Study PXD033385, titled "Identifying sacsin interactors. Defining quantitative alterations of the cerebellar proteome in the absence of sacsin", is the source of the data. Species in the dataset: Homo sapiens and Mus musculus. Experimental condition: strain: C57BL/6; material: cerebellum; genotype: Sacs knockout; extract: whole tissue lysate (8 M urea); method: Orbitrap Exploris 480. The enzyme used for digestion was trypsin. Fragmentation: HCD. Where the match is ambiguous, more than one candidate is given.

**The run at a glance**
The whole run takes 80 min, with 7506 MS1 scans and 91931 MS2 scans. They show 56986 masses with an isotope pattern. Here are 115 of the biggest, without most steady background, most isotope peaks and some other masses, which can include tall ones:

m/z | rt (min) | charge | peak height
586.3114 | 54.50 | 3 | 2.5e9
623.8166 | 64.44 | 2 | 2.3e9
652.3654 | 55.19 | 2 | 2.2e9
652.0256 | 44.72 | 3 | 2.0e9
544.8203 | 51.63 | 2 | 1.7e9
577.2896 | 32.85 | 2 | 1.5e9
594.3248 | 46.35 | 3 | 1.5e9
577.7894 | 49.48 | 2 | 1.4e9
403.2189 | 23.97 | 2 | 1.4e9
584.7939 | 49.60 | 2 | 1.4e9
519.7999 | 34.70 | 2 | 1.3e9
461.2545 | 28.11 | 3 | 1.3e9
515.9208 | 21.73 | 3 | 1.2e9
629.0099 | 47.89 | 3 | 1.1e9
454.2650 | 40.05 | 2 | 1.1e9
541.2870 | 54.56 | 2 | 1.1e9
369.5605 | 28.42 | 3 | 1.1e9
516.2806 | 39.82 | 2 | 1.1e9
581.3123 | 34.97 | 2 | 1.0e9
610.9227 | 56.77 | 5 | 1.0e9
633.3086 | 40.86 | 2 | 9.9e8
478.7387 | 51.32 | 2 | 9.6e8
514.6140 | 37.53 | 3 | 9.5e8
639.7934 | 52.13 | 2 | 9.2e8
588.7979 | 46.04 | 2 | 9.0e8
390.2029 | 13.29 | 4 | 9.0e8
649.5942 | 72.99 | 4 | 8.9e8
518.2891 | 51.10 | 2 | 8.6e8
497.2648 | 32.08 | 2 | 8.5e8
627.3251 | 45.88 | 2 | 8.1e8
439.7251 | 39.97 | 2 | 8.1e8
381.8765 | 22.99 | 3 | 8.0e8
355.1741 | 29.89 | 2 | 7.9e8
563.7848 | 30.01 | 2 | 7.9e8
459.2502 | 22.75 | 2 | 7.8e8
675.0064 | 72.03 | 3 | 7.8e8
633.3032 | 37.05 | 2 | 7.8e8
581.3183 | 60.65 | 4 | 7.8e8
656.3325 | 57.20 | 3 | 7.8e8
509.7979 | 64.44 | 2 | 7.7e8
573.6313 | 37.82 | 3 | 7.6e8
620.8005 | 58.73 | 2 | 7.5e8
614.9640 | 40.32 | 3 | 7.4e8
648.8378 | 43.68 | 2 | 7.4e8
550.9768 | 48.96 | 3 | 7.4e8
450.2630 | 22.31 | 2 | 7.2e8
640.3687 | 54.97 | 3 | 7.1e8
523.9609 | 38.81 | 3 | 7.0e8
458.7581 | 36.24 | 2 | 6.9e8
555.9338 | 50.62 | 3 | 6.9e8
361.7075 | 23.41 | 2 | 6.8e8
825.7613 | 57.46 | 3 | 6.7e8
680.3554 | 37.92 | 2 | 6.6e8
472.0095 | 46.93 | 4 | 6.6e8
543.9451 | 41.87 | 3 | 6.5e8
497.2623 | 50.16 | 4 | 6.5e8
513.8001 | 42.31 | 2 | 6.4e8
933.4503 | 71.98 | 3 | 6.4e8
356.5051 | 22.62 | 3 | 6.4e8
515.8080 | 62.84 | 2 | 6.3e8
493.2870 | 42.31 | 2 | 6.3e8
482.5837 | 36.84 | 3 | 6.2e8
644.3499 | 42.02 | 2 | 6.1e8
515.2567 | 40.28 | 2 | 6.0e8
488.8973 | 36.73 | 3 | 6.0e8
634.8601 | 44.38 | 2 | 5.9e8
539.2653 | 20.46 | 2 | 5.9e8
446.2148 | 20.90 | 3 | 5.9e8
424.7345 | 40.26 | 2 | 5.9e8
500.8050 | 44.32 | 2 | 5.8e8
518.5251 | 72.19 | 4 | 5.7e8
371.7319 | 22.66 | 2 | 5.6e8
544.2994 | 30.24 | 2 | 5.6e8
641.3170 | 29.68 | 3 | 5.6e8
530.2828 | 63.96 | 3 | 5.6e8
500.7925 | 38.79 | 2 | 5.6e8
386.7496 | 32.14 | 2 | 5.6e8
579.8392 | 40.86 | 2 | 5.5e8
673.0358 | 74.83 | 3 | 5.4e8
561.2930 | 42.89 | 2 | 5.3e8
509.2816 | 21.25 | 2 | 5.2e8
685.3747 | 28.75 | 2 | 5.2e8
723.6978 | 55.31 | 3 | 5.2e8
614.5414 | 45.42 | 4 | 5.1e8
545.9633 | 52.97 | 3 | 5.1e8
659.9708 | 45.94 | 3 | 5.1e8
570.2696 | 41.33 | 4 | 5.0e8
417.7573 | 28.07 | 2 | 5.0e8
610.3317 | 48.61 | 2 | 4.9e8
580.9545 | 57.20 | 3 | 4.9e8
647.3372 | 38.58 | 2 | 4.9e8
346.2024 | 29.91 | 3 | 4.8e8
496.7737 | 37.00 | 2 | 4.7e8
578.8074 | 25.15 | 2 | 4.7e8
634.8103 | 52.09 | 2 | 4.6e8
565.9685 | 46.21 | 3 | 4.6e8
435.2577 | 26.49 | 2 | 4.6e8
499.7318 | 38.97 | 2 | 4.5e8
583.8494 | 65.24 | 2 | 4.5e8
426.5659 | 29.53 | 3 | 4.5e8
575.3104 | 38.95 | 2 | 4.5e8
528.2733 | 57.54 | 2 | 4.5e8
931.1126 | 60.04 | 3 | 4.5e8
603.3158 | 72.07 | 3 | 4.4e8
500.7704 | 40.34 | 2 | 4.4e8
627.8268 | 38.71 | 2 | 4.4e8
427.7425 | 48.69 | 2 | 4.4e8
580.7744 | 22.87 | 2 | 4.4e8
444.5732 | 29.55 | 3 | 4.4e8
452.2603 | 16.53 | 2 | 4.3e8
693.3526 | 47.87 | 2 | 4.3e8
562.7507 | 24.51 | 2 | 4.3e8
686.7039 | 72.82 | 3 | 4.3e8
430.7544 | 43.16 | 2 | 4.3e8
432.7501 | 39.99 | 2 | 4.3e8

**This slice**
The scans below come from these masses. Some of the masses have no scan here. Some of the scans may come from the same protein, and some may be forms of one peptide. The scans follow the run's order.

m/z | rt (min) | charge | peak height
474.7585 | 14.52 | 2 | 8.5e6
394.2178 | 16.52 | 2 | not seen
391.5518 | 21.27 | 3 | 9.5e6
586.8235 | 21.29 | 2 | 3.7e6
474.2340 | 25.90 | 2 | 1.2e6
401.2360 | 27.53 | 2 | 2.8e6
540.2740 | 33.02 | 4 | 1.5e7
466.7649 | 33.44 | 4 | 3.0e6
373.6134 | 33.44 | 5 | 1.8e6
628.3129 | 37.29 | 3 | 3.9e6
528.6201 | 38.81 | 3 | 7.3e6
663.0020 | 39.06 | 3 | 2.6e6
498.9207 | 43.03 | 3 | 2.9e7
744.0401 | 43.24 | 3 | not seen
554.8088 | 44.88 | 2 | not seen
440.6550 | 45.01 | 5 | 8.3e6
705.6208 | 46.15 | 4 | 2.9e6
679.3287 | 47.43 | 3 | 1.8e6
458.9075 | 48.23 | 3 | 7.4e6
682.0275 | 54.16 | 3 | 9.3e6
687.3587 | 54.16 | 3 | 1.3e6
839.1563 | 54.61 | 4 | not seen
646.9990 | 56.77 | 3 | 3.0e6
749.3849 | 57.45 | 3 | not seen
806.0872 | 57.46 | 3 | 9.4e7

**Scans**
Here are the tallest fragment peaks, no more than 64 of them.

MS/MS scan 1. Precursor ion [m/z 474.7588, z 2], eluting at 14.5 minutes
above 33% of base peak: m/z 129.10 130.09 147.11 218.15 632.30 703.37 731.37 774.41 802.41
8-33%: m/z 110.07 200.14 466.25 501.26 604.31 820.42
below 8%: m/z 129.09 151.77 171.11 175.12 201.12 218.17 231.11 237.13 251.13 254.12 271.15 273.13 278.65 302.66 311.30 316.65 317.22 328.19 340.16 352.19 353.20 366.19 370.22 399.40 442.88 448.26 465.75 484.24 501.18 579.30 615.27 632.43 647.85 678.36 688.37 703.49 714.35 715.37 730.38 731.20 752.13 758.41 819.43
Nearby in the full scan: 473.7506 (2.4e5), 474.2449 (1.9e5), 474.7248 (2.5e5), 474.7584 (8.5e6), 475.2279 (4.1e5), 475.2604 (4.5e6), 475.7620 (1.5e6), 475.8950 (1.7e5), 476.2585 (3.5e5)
Putative peptide: NRVMMVAK
Confidence: 0.99
Close rivals: -
Protein: Protein disulfide-isomerase A3 (Pdia3, P27773)
What each peak is: 129.10 y1-H2O | 130.09 y1-NH3 | 147.11 y1 | 171.11 internal VA | 200.14 y2-H2O | 201.12 y2-NH3 | 218.15 y2 | 231.11 internal VM | 251.13 b4++ | 254.12 b2-NH3 | 271.15 b2 | 316.65 b5++ | 317.22 y3 | 353.20 b3-NH3 | 366.19 b6++ | 370.22 b3 | 448.26 y4 | 465.75 p-H2O++ | 466.25 p-NH3++ | 484.24 b4-NH3 | 501.26 b4 | 579.30 y5 | 604.31 a5 | 615.27 b5-NH3 | 632.30 b5 | 678.36 y6 | 703.37 a6 | 714.35 b6-NH3 | 731.37 b6 | 774.41 a7 | 802.41 b7

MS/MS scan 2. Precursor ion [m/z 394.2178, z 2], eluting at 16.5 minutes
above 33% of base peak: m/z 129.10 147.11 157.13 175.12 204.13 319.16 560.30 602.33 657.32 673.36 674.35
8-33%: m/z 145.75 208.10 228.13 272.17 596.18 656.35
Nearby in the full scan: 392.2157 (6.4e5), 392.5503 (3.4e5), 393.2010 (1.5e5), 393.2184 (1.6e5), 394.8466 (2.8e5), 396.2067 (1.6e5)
Putative peptide: LNLQDGK
Confidence: 0.95
Close rivals: -
Protein: TBC1 domain family member 4 (Tbc1d4, Q8BYJ6)
What each peak is: 129.10 y1-H2O | 147.11 y1 | 204.13 y2 | 228.13 b2 | 319.16 y3 | 560.30 y5 | 657.32 y6-NH3 | 674.35 y6

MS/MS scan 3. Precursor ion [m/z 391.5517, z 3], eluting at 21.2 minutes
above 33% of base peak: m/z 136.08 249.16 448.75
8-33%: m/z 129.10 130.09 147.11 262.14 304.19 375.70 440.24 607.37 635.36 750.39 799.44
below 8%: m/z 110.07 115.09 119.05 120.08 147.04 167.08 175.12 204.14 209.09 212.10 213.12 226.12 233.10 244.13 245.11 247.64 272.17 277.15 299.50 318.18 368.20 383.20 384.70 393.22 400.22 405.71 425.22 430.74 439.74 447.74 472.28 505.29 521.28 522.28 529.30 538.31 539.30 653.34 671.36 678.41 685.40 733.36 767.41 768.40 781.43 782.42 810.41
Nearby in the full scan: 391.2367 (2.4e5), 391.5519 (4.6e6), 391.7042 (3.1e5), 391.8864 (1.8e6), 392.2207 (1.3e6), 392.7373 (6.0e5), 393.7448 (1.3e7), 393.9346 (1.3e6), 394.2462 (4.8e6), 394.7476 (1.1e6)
Putative peptide: YIPNRGPLDK
Confidence: 0.99
Close rivals: -
Protein: Large ribosomal subunit protein uL16 (Rpl10, Q6ZWV3)
What each peak is: 129.10 y1-H2O | 130.09 y1-NH3 | 136.08 imm(Y) | 147.11 y1 | 212.10 internal PN | 244.13 y2-H2O | 245.11 y2-NH3 | 249.16 a2 | 262.14 y2 | 277.15 b2 | 299.50 y8+++ | 368.20 internal PNR | 400.22 y7++ | 425.22 internal PNRG | 439.74 y8-H2O++ | 440.24 y8-NH3++ | 447.74 b8-NH3++ | 448.75 y8++ | 472.28 y4 | 505.29 y9++ | 522.28 internal PNRGP | 529.30 y5 | 635.36 internal PNRGPL | 685.40 y6 | 781.43 y7-H2O | 782.42 y7-NH3 | 799.44 y7

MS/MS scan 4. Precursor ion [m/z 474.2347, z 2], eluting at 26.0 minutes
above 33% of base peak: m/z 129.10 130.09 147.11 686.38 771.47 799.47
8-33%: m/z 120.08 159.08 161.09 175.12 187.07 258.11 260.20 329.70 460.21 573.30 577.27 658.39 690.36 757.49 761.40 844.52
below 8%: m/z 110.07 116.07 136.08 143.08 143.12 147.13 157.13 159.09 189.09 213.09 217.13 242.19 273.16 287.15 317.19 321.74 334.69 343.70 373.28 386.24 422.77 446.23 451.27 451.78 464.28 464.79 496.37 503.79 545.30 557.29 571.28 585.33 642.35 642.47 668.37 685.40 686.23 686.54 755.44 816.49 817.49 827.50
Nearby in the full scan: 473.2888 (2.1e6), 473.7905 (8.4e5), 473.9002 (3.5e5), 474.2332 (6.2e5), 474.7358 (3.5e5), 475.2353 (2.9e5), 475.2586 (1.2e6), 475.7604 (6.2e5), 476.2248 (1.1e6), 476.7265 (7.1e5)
Putative peptide: DAALMEAAR
Confidence: 0.90
Close rivals: -
Protein: Mitochondrial disaggregase (Clpb, Q60649)
What each peak is: 159.08 a2 | 175.12 y1 | 187.07 b2 | 258.11 b3 | 317.19 y3 | 446.23 y4 | 577.27 y5 | 690.36 y6 | 761.40 y7

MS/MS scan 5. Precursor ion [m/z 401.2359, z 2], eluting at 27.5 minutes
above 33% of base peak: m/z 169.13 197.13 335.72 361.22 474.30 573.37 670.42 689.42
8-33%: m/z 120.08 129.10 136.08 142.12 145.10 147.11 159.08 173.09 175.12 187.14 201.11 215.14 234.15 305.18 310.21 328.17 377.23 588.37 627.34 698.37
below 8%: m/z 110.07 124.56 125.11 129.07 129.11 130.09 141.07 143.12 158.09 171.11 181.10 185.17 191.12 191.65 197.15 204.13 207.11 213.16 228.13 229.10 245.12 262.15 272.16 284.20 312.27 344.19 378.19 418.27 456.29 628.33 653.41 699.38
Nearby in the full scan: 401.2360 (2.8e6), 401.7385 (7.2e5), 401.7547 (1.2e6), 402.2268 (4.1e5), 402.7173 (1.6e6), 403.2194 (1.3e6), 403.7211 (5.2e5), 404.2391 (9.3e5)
Putative peptide: MPVIVSR
Confidence: 0.99
Close rivals: -
Protein: Tyrosine-protein phosphatase non-receptor type 4 (Ptpn4, Q9WU22)
What each peak is: 129.11 imm(R) | 158.09 y1-NH3 | 169.13 internal PV-CO | 175.12 y1 | 185.17 internal VI-CO | 197.13 internal PV | 201.11 a2 | 213.16 internal VI | 229.10 b2 | 245.12 y2-NH3 | 262.15 y2 | 310.21 internal PVI | 328.17 b3 | 335.72 y6++ | 344.19 y3-NH3 | 361.22 y3 | 456.29 y4-H2O | 474.30 y4 | 573.37 y5 | 653.41 y6-NH3 | 670.42 y6

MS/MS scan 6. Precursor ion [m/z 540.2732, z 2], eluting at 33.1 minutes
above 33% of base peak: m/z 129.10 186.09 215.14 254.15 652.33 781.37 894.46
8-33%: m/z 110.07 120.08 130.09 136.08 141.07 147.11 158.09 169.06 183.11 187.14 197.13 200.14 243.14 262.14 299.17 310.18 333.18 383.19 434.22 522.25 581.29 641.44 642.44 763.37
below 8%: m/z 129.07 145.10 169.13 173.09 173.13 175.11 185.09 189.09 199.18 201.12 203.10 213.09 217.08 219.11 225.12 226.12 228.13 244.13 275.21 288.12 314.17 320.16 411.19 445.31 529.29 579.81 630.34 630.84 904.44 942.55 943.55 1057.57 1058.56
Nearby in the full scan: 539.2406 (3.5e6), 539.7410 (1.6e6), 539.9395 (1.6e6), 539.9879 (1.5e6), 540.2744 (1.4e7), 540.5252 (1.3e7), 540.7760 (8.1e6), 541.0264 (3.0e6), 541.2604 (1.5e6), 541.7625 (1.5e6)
Putative peptide: ANLEAFTADK
Confidence: 0.99
Close rivals: -
Protein: Kinesin-1 heavy chain (Kif5b, Q61768)
What each peak is: 120.08 imm(F) | 129.10 y1-H2O | 130.09 y1-NH3 | 145.10 internal TA-CO | 147.11 y1 | 158.09 a2 | 169.06 b2-NH3 | 173.09 internal TA | 186.09 b2 | 200.14 internal NL-CO | 215.14 internal LE-CO | 219.11 internal AF | 225.12 internal LE-H2O | 228.13 internal NL | 243.14 internal LE | 262.14 y2 | 288.12 internal TAD | 299.17 b3 | 314.17 internal LEA | 320.16 internal AFT | 333.18 y3 | 411.19 b4-NH3 | 434.22 y4 | 581.29 y5 | 652.33 y6 | 763.37 y7-H2O | 781.37 y7 | 894.46 y8

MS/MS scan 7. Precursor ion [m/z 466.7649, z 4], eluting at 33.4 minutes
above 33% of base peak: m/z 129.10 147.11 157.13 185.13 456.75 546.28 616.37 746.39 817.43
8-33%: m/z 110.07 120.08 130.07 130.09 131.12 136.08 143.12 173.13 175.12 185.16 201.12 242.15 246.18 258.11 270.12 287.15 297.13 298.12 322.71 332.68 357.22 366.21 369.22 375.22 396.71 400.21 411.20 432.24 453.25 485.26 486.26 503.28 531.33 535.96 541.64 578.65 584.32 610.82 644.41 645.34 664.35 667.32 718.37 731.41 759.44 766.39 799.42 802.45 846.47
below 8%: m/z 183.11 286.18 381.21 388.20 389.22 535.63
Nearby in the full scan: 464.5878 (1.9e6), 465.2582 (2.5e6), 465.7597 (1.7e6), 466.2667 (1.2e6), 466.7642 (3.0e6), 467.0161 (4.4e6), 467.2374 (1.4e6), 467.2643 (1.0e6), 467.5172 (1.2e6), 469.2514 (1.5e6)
Putative peptide: LQIRHEQISDLDRLK
Confidence: 0.99
Close rivals: -
Protein: Tripeptidyl-peptidase 2 (Tpp2, Q64514)
What each peak is: 110.07 imm(H) | 129.10 y1-H2O | 130.09 y1-NH3 | 147.11 y1 | 242.15 b2 | 322.71 y5++ | 389.22 b6++ | 453.25 b7++ | 531.33 y4 | 535.63 b13+++ | 535.96 b13+++ isotope | 541.64 y13+++ | 584.32 y14+++ | 610.82 b10++ | 644.41 y5 | 759.44 y6 | 846.47 y7

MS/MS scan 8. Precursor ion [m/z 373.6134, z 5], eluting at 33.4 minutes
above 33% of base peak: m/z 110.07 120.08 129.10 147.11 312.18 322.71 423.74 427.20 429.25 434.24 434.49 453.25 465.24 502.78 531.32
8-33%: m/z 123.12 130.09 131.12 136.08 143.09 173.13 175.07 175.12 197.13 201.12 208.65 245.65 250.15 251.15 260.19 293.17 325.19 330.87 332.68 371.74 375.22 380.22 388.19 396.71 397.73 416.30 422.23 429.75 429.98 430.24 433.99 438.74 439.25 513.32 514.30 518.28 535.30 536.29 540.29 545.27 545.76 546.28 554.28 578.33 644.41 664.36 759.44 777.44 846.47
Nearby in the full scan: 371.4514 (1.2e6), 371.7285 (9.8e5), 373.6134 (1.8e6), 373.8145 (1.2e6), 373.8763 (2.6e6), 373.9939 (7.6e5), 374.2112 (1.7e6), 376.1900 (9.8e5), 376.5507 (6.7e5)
Same neutral mass as scan 7, at another charge and at about the same time. Recurring here: scan 7's b7++, y1, y4, y5, y5++, y6 and y7.
Putative peptide: LQIRHEQISDLDRLK
Confidence: 0.99
Close rivals: -
Protein: Tripeptidyl-peptidase 2 (Tpp2, Q64514)
What each peak is: 110.07 imm(H) | 129.10 y1-H2O | 130.09 y1-NH3 | 147.11 y1 | 208.65 y3++ | 260.19 y2 | 322.71 y5++ | 380.22 y6++ | 416.30 y3 | 423.74 y7++ | 453.25 b7++ | 513.32 y4-H2O | 514.30 y4-NH3 | 531.32 y4 | 535.30 y9-H2O++ | 536.29 internal IRHE | 644.41 y5 | 759.44 y6 | 777.44 b6 | 846.47 y7
Another precursor seems to contribute: HLVDLLDHR, charge 3, m/z 373.21; its peaks: 175.12 y1 | 251.15 b2 | 312.18 y2 | 427.20 y3 | 465.24 b4 | 540.29 y4 | 578.33 b5

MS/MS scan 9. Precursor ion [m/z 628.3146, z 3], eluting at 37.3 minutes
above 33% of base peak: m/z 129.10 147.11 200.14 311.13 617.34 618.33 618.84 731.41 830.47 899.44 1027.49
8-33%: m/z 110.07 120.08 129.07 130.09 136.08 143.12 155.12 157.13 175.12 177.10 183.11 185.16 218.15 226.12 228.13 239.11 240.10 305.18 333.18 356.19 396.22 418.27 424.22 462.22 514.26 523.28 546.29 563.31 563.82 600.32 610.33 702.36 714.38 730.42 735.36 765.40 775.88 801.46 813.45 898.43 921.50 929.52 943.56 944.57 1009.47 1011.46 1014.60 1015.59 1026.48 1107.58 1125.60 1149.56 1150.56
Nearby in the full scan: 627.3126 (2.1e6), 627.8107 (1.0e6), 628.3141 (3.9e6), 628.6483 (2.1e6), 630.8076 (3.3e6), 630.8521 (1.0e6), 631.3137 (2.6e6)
Putative peptide: GFKFDETEQALANERK
Confidence: 0.90
Close rivals: -
Protein: Probable ATP-dependent RNA helicase DDX46 (Ddx46, Q569Z5)
What each peak is: 120.08 imm(F) | 129.10 y1-H2O | 130.09 y1-NH3 | 147.11 y1 | 177.10 a2 | 546.29 y4 | 600.32 y5-NH3 | 617.34 y5 | 730.42 y6 | 775.88 y13++ | 801.46 y7 | 929.52 y8

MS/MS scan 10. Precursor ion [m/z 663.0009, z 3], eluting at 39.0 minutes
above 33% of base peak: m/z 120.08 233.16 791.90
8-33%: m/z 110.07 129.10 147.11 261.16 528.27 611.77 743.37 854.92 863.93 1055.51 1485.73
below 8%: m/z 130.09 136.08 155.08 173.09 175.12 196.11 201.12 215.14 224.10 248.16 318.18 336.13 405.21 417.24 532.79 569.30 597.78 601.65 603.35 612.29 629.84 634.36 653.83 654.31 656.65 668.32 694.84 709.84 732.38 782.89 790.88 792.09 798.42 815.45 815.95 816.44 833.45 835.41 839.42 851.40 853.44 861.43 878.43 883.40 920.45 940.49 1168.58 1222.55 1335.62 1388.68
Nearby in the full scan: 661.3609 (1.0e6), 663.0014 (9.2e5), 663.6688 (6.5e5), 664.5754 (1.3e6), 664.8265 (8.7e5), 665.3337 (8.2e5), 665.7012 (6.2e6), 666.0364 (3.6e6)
Putative peptide: FIGSPPGYIGHEEGGQLTK
Confidence: 0.99
Close rivals: -
Protein: Mitochondrial disaggregase (Clpb, Q60649)
What each peak is: 110.07 imm(H) | 120.08 imm(F) | 129.10 y1-H2O | 130.09 y1-NH3 | 136.08 imm(Y) | 147.11 y1 | 155.08 internal PG | 215.14 internal LT | 233.16 a2 | 248.16 y2 | 261.16 b2 | 318.18 b3 | 405.21 b4 | 528.27 y10++ | 603.35 y6 | 694.84 y13++ | 732.38 y7 | 743.37 y14++ | 782.89 y15-H2O++ | 791.90 y15++ | 835.41 y16++ | 854.92 y17-H2O++ | 861.43 y8 | 863.93 y17++ | 920.45 y18++ | 1055.51 y10 | 1168.58 y11 | 1388.68 y13 | 1485.73 y14

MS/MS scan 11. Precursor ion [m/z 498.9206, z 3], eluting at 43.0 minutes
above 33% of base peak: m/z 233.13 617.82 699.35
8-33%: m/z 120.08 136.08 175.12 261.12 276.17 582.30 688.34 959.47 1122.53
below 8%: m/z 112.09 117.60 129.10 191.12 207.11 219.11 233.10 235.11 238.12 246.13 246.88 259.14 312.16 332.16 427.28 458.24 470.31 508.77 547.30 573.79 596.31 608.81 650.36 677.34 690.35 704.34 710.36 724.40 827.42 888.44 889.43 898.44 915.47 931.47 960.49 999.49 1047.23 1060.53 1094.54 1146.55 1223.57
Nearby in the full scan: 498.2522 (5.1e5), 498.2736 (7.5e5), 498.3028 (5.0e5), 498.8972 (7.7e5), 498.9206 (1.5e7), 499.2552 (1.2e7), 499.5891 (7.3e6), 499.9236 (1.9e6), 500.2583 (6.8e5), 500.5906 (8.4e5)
Putative peptide: PYAFTARPWETR
Confidence: 0.99
Close rivals: -
Protein: NADH-ubiquinone oxidoreductase 75 kDa subunit, mitochondrial (Ndufs1, Q91VD9)
What each peak is: 112.09 imm(R-NH3) | 120.08 imm(F) | 136.08 imm(Y) | 175.12 y1 | 191.12 internal AF-CO | 207.11 internal YA-CO | 219.11 internal AF | 233.13 a2 | 235.11 internal YA | 259.14 y2-NH3 | 261.12 b2 | 276.17 y2 | 332.16 b3 | 458.24 y7++ | 508.77 y8++ | 573.79 y9-NH3++ | 582.30 y9++ | 608.81 y10-H2O++ | 617.82 y10++ | 688.34 y5 | 690.35 y11-H2O++ | 699.35 y11++ | 827.42 y6-NH3 | 898.44 y7-NH3 | 915.47 y7 | 999.49 y8-NH3 | 1146.55 y9-NH3

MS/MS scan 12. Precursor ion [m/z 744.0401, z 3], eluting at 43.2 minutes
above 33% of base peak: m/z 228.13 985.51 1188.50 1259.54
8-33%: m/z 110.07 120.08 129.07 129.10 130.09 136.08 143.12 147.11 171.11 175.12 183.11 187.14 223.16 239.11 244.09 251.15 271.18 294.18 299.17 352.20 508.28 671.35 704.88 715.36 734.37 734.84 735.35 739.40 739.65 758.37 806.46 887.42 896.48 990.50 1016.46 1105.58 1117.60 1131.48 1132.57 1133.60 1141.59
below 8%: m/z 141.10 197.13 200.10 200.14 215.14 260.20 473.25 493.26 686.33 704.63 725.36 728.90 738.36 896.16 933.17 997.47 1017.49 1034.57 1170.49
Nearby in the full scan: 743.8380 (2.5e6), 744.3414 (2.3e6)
Putative peptide: HLSSLTDNEQADIFERVQK
Confidence: 0.90
Close rivals: -
Protein: TBC1 domain family member 4 (Tbc1d4, Q8BYJ6)
What each peak is: 110.07 imm(H) | 120.08 imm(F) | 129.10 y1-H2O | 130.09 y1-NH3 | 147.11 y1 | 223.16 a2 | 251.15 b2 | 738.36 p-NH3+++ | 806.46 y6 | 990.50 y17++ | 997.47 b9 | 1034.57 y8 | 1105.58 y9

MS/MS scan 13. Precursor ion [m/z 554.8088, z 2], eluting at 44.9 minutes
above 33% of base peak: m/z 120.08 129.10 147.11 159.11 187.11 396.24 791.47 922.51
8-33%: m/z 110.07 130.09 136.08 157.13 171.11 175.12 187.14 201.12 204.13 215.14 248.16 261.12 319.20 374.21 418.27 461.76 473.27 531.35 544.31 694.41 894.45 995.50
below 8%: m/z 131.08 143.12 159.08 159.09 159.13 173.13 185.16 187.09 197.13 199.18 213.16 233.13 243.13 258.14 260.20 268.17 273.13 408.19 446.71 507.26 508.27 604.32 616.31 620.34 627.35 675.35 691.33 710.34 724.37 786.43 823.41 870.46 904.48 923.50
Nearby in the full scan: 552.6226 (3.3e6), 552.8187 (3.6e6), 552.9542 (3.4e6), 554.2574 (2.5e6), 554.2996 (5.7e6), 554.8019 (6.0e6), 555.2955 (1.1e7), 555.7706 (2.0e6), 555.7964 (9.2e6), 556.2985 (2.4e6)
Putative peptide: SVMPYLVATK
Confidence: 0.99
Close rivals: -
Protein: Very-long-chain 3-oxoacyl-CoA reductase (Hsd17b12, O70503)
What each peak is: 129.10 y1-H2O | 130.09 y1-NH3 | 136.08 imm(Y) | 143.12 internal VA-CO | 147.11 y1 | 159.11 a2 | 171.11 internal VA | 185.16 internal LV-CO | 187.11 b2 | 213.16 internal LV | 233.13 internal PY-CO | 248.16 y2 | 261.12 internal PY | 319.20 y3 | 374.21 internal PYL | 396.24 y7++ | 418.27 y4 | 461.76 y8++ | 473.27 internal PYLV | 531.35 y5 | 544.31 internal PYLVA | 694.41 y6 | 791.47 y7 | 922.51 y8

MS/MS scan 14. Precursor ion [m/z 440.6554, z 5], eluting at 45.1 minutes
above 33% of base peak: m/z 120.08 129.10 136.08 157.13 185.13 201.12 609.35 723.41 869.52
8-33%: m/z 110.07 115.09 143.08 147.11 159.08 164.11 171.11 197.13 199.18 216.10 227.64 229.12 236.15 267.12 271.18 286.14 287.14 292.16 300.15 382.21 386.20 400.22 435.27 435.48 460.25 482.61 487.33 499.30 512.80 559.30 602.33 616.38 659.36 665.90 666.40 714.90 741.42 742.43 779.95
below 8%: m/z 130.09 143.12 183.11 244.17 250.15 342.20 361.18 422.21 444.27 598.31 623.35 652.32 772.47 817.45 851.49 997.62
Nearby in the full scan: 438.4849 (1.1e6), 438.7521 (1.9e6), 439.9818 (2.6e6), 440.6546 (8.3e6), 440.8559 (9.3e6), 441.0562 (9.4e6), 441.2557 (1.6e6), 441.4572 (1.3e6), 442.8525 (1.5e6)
Putative peptide: IASQVAALDLGYKPGVEAIRK
Confidence: 0.99
Close rivals: -
Protein: NADH-ubiquinone oxidoreductase 75 kDa subunit, mitochondrial (Ndufs1, Q91VD9)
What each peak is: 115.09 internal AA-CO | 129.10 y1-H2O | 130.09 y1-NH3 | 136.08 imm(Y) | 143.08 internal AA | 143.12 internal VA-CO | 147.11 y1 | 157.13 a2 | 159.08 internal AS | 171.11 internal VA | 185.13 b2 | 201.12 internal LD-CO | 216.10 internal SQ | 229.12 internal LD | 244.17 y4++ | 286.14 internal DLG | 287.14 internal ASQ | 292.16 internal YK | 300.15 internal ALD | 342.20 internal LDL | 382.21 b4-H2O | 386.20 internal ASQV | 400.22 b4 | 435.27 y8++ | 444.27 y12+++ | 482.61 y13+++ | 487.33 y4 | 609.35 y11++ | 616.38 y5 | 623.35 b7-H2O | 665.90 y12++ | 666.40 y12++ isotope | 714.90 y13-NH3++ | 723.41 y13++ | 772.47 y7 | 779.95 y14++ | 869.52 y8 | 997.62 y9

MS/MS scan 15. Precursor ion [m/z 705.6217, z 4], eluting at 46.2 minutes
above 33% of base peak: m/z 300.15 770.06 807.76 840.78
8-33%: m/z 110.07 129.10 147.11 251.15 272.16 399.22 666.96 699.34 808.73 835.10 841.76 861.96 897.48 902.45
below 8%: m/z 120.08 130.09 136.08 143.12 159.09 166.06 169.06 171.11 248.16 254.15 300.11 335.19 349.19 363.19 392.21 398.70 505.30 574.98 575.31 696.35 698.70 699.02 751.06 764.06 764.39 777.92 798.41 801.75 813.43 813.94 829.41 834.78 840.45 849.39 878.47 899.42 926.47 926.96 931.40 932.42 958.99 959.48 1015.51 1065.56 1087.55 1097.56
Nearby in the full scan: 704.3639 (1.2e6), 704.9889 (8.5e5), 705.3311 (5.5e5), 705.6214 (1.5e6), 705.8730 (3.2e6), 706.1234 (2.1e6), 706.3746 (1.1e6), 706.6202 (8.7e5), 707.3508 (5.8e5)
Putative peptide: (+42.01)-SGLVLGQRDEPAGHRLSQEEILGSTK
Confidence: 0.99
Close rivals: -
Protein: Kinesin light chain 4 (Klc4, Q9DBS5)
What each peak is: 110.07 imm(H) | 129.10 y1-H2O | 130.09 y1-NH3 | 143.12 internal GL-CO | 147.11 y1 | 159.09 y3-H2O++ | 169.06 b2-H2O | 171.11 internal GL | 248.16 y2 | 272.16 a3 | 300.15 b3 | 335.19 y3 | 392.21 y4 | 399.22 b4 | 505.30 y5 | 574.98 y16+++ | 575.31 y16+++ isotope | 751.06 y20+++ | 770.06 y21+++ | 777.92 y14++ | 807.76 y22+++ | 813.43 y15++ | 813.94 y15++ isotope | 840.78 y23+++ | 861.96 y16++ | 878.47 y24+++ | 897.48 y25+++ | 926.47 y17++ | 926.96 y17++ isotope | 1097.56 b10

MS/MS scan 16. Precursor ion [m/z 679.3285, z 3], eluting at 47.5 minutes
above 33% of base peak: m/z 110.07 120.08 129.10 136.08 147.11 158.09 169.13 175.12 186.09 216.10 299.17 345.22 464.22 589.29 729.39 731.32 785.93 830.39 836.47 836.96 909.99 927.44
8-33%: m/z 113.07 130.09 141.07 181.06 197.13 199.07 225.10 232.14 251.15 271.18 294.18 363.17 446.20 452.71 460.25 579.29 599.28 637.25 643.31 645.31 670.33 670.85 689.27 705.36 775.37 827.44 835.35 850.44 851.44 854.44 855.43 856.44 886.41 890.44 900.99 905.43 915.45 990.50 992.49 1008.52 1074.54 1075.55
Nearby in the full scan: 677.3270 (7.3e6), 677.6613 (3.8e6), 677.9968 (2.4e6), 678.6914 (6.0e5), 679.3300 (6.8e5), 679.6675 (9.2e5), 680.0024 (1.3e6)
Putative peptide: ANAAKDSEAQEAALSREM(+15.99)K
Confidence: 0.65
Close rivals: other, 0.35
Protein: TATA element modulatory factor (TMF1, P82094, Homo sapiens), if the peptide is right
What each peak is: 129.10 y1-H2O | 130.09 y1-NH3 | 147.11 y1 | 158.09 a2 | 186.09 b2 | 579.29 y4 | 850.44 y7 | 890.44 y16++

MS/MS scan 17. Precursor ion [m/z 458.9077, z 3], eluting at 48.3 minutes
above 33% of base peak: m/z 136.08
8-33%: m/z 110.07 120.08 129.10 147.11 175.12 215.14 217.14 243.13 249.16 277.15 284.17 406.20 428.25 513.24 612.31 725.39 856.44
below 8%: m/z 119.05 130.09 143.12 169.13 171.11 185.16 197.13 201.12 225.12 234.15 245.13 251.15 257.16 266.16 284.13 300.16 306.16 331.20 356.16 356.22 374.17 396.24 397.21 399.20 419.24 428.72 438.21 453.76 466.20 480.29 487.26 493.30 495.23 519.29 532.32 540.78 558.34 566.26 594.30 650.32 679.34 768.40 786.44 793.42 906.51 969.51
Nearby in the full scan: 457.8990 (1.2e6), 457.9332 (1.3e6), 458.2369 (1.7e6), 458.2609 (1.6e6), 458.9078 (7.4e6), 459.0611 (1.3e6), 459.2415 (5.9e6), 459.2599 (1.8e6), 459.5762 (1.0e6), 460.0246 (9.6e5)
Putative peptide: YLELMIVNDHK
Confidence: 0.99
Close rivals: -
Protein: Disintegrin and metalloproteinase domain-containing protein 23 (Adam23, Q9R1V7)
What each peak is: 110.07 imm(H) | 129.10 y1-H2O | 130.09 y1-NH3 | 136.08 imm(Y) | 147.11 y1 | 215.14 internal LE-CO | 217.14 internal LM-CO | 225.12 internal LE-H2O | 243.13 internal LE | 245.13 internal LM | 249.16 a2 | 266.16 y2-H2O | 277.15 b2 | 284.17 y2 | 356.16 internal ELM-H2O | 356.22 internal LEL | 374.17 internal ELM | 399.20 y3 | 406.20 b3 | 428.72 y7++ | 466.20 internal VNDH | 487.26 internal LELM | 495.23 y4-H2O | 513.24 y4 | 519.29 b4 | 540.78 y9-H2O++ | 594.30 y5-H2O | 612.31 y5 | 650.32 b5 | 725.39 y6 | 856.44 y7 | 969.51 y8
Another precursor seems to contribute: VKLEGHELPSELPAHLLPPSK, charge 5, m/z 459.06; its peaks: 234.15 y2 | 331.20 y3 | 428.25 y4 | 793.42 b7 | 906.51 b8

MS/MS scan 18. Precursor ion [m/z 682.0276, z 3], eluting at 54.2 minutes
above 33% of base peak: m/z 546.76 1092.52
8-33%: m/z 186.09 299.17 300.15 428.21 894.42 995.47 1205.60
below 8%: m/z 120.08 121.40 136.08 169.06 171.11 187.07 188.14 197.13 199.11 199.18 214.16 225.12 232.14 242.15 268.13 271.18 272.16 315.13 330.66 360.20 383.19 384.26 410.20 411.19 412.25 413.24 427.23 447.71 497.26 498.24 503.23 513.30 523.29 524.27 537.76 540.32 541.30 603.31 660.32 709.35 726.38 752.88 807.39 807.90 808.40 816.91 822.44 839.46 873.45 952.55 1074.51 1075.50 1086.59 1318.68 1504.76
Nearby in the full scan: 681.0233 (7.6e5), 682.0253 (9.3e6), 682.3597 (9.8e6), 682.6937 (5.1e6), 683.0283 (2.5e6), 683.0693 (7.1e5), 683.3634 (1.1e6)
Putative peptide: IGQLQGEIIPTSFYHQGR
Confidence: 0.99
Close rivals: -
Protein: Disintegrin and metalloproteinase domain-containing protein 23 (Adam23, Q9R1V7)
What each peak is: 120.08 imm(F) | 136.08 imm(Y) | 169.06 internal GE-H2O | 171.11 b2 | 186.09 internal GQ | 187.07 internal GE | 199.11 internal PT | 214.16 internal QL-CO | 232.14 y2 | 242.15 internal QL | 271.18 a3 | 299.17 b3 | 300.15 internal GEI | 315.13 internal QGE | 330.66 y5++ | 360.20 y3 | 384.26 a4 | 412.25 b4 | 413.24 internal GEII | 427.23 internal GQLQ | 428.21 internal LQGE | 447.71 y7++ | 497.26 y4 | 498.24 y8++ | 523.29 b5-NH3 | 537.76 y9-H2O++ | 540.32 b5 | 546.76 y9++ | 603.31 y10++ | 660.32 y5 | 709.35 b7-NH3 | 726.38 b7 | 752.88 y13++ | 807.39 y6 | 807.90 y14-H2O++ | 808.40 y14-NH3++ | 816.91 y14++ | 822.44 b8-NH3 | 839.46 b8 | 873.45 y15++ | 894.42 y7 | 952.55 b9 | 995.47 y8 | 1074.51 y9-H2O | 1075.50 y9-NH3 | 1092.52 y9 | 1205.60 y10 | 1318.68 y11 | 1504.76 y13

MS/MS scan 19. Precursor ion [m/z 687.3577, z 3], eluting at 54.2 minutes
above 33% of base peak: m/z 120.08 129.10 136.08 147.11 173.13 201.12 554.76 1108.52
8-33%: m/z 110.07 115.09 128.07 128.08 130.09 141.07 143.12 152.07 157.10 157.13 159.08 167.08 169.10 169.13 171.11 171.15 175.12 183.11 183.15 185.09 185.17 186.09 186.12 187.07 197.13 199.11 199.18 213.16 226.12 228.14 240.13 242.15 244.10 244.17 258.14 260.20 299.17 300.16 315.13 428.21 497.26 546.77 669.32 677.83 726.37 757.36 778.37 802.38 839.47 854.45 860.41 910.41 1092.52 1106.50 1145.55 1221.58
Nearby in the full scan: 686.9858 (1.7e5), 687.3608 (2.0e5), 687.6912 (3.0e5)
Putative peptide: unassigned

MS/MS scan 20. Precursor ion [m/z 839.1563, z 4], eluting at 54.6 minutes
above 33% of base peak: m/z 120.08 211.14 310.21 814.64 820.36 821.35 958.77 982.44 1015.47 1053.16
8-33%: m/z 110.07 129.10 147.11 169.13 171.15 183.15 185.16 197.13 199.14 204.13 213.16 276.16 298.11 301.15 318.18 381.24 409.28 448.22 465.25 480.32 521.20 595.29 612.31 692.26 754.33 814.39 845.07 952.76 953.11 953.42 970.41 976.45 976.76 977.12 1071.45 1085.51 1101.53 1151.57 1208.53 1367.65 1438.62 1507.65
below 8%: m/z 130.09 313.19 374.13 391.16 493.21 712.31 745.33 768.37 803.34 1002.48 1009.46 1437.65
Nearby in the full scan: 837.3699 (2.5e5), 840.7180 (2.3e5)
Putative peptide: VPLVAPEDLRDDVIENAPTTHTEEYSGEEK
Confidence: 0.90
Close rivals: -
Protein: a variant or close relative of Protein arginine N-methyltransferase 5 (Prmt5, Q8CIG8)
What each peak is: 110.07 imm(H) | 129.10 y1-H2O | 130.09 y1-NH3 | 147.11 y1 | 169.13 a2 | 183.15 internal PL-CO | 185.16 internal LV-CO | 197.13 b2 | 211.14 internal PL | 213.16 internal LV | 276.16 y2 | 310.21 b3 | 409.28 b4 | 480.32 b5 | 712.31 y6 | 745.33 y13-H2O++ | 754.33 y13++ | 814.39 y29++++ | 814.64 y29++++ isotope | 845.07 y22+++ | 958.77 y25+++ | 970.41 y8 | 982.44 y26+++ | 1015.47 y27+++ | 1053.16 y28+++ | 1071.45 y9 | 1085.51 y29+++ | 1437.65 y25++ | 1507.65 y13

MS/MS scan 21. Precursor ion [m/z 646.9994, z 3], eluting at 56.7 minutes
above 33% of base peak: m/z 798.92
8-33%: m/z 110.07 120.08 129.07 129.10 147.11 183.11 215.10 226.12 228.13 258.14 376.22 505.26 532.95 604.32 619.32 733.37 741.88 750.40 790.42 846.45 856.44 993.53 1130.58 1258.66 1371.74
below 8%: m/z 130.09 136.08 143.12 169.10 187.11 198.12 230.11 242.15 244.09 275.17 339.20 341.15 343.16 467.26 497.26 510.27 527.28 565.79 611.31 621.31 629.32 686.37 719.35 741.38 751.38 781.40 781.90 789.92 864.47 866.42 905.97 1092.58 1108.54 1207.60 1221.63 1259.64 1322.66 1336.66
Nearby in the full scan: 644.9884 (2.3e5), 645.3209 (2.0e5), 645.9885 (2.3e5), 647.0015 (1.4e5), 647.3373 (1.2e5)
Putative peptide: GAVDPQLQHFIEVETQK
Confidence: 0.99
Close rivals: -
Protein: Mitochondrial import inner membrane translocase subunit Tim8 A (Timm8a1, Q9WVA2) (or a close relative)
What each peak is: 110.07 imm(H) | 120.08 imm(F) | 129.07 b2 | 129.10 y1-H2O | 130.09 y1-NH3 | 147.11 y1 | 187.11 internal VD-CO | 198.12 internal PQ-CO | 215.10 internal VD | 226.12 internal PQ | 228.13 b3 | 230.11 internal TQ | 242.15 internal QL | 258.14 y2-NH3 | 275.17 y2 | 339.20 internal PQL | 341.15 internal DPQ | 343.16 b4 | 376.22 y3 | 467.26 internal PQLQ | 497.26 y8++ | 505.26 y4 | 565.79 y9++ | 604.32 y5 | 621.31 y10-NH3++ | 686.37 y11++ | 733.37 y6 | 741.38 y12-H2O++ | 741.88 y12-NH3++ | 750.40 y12++ | 789.92 y13-H2O++ | 790.42 y13-NH3++ | 798.92 y13++ | 846.45 y7 | 856.44 y14++ | 905.97 y15++ | 993.53 y8 | 1130.58 y9

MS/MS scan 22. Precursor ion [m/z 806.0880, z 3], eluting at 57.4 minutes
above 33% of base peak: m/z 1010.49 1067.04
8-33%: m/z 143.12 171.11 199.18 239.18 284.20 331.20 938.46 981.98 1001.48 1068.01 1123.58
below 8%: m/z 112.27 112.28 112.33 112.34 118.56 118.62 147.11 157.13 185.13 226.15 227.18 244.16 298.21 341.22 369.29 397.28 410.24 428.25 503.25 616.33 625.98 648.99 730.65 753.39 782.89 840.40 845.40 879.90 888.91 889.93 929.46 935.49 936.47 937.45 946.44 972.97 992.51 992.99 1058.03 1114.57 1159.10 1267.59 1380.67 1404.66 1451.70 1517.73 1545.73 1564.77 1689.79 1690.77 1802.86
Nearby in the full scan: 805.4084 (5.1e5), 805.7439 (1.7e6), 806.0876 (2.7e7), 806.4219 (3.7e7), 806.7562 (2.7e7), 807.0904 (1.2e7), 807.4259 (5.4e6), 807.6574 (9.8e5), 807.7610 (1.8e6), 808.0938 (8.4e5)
Putative peptide: VALIGSPVDLTYRYDHLGDSPK
Confidence: 0.99
Close rivals: -
Protein: NADH-ubiquinone oxidoreductase 75 kDa subunit, mitochondrial (Ndufs1, Q91VD9)
What each peak is: 143.12 a2 | 147.11 y1 | 157.13 internal AL-CO | 171.11 b2 | 185.13 internal AL | 199.18 internal LI-CO | 226.15 y2-H2O | 227.18 internal LI | 244.16 y2 | 284.20 b3 | 298.21 internal ALI | 331.20 y3 | 369.29 a4 | 397.28 b4 | 503.25 y5 | 616.33 y6 | 753.39 y7 | 782.89 y13++ | 840.40 y14++ | 889.93 y15++ | 929.46 y16-H2O++ | 938.46 y16++ | 972.97 y17-H2O++ | 981.98 y17++ | 1001.48 y18-H2O++ | 1010.49 y18++ | 1058.03 y19-H2O++ | 1067.04 y19++ | 1114.57 y20-H2O++ | 1123.58 y20++ | 1159.10 y21++ | 1451.70 y12 | 1564.77 y13

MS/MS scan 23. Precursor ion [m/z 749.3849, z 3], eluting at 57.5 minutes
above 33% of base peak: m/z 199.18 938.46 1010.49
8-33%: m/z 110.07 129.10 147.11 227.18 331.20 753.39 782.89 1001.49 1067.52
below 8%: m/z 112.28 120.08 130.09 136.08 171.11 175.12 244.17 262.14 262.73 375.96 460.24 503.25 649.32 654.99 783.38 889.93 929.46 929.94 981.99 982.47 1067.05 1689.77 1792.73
Against scan 22, this peptide measures about 170.11 Da lighter. Recurring here: that scan's y5, y7, y13++, y15++, y16++, y17++, y18++ and y19++. Moved by the same mass: that scan's b4 to 227.18 (b2 here).
Putative peptide: LIGSPVDLTYRYDHLGDSPK
Confidence: 0.99
Close rivals: -
Protein: NADH-ubiquinone oxidoreductase 75 kDa subunit, mitochondrial (Ndufs1, Q91VD9)
What each peak is: 110.07 imm(H) | 129.10 y1-H2O | 130.09 y1-NH3 | 136.08 imm(Y) | 147.11 y1 | 171.11 internal IG | 199.18 a2 | 227.18 b2 | 244.17 y2 | 331.20 y3 | 503.25 y5 | 654.99 y17+++ | 753.39 y7 | 782.89 y13++ | 889.93 y15++ | 929.46 y16-H2O++ | 929.94 y16-NH3++ | 938.46 y16++ | 981.99 y17++ | 1001.49 y18-H2O++ | 1010.49 y18++ | 1067.05 y19++

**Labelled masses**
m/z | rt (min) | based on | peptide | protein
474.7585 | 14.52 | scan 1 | NRVMMVAK | Pdia3
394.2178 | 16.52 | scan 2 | LNLQDGK | Tbc1d4
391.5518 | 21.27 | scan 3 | YIPNRGPLDK | Rpl10
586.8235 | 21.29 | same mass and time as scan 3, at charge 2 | YIPNRGPLDK | Rpl10
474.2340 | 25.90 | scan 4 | DAALMEAAR | Clpb
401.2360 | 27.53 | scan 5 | MPVIVSR | Ptpn4
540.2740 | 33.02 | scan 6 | ANLEAFTADK | Kif5b
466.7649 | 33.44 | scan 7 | LQIRHEQISDLDRLK | Tpp2
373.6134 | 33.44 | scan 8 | LQIRHEQISDLDRLK | Tpp2
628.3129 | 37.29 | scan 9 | GFKFDETEQALANERK | Ddx46
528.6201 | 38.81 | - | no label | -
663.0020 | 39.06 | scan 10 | FIGSPPGYIGHEEGGQLTK | Clpb
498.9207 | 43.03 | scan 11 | PYAFTARPWETR | Ndufs1
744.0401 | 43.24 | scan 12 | HLSSLTDNEQADIFERVQK | Tbc1d4
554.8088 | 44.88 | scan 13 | SVMPYLVATK | Hsd17b12
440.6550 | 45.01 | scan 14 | IASQVAALDLGYKPGVEAIRK | Ndufs1
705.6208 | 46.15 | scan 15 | (+42.01)-SGLVLGQRDEPAGHRLSQEEILGSTK | Klc4
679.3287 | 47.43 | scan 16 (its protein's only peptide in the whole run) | ANAAKDSEAQEAALSREM(+15.99)K (uncertain) | TMF1, if the peptide is right (rests on one peptide)
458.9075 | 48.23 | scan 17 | YLELMIVNDHK | Adam23
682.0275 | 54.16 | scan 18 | IGQLQGEIIPTSFYHQGR | Adam23
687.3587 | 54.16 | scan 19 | no label | -
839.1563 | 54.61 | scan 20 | VPLVAPEDLRDDVIENAPTTHTEEYSGEEK | a variant or close relative of Prmt5
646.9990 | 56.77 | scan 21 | GAVDPQLQHFIEVETQK | Timm8a1 (or a close relative)
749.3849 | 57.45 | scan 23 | LIGSPVDLTYRYDHLGDSPK | Ndufs1
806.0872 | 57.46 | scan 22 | VALIGSPVDLTYRYDHLGDSPK | Ndufs1

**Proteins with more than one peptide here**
- Scans 2 and 12: 2 peptides of TBC1 domain family member 4 (Tbc1d4, Q8BYJ6). These scans cover residues 490-508 and 661-667 of its 1307 residues.
- Scans 4 and 10: 2 peptides of Mitochondrial disaggregase (Clpb, Q60649). These scans cover residues 135-143 and 393-411 of its 677 residues.
- Scans 11, 14, 22 and 23: 4 peptides of NADH-ubiquinone oxidoreductase 75 kDa subunit, mitochondrial (Ndufs1, Q91VD9). These scans cover residues 235-246, 429-450 and 519-539 of its 727 residues.
- Scans 17 and 18: 2 peptides of Disintegrin and metalloproteinase domain-containing protein 23 (Adam23, Q9R1V7). These scans cover residues 297-307 and 668-685 of its 829 residues.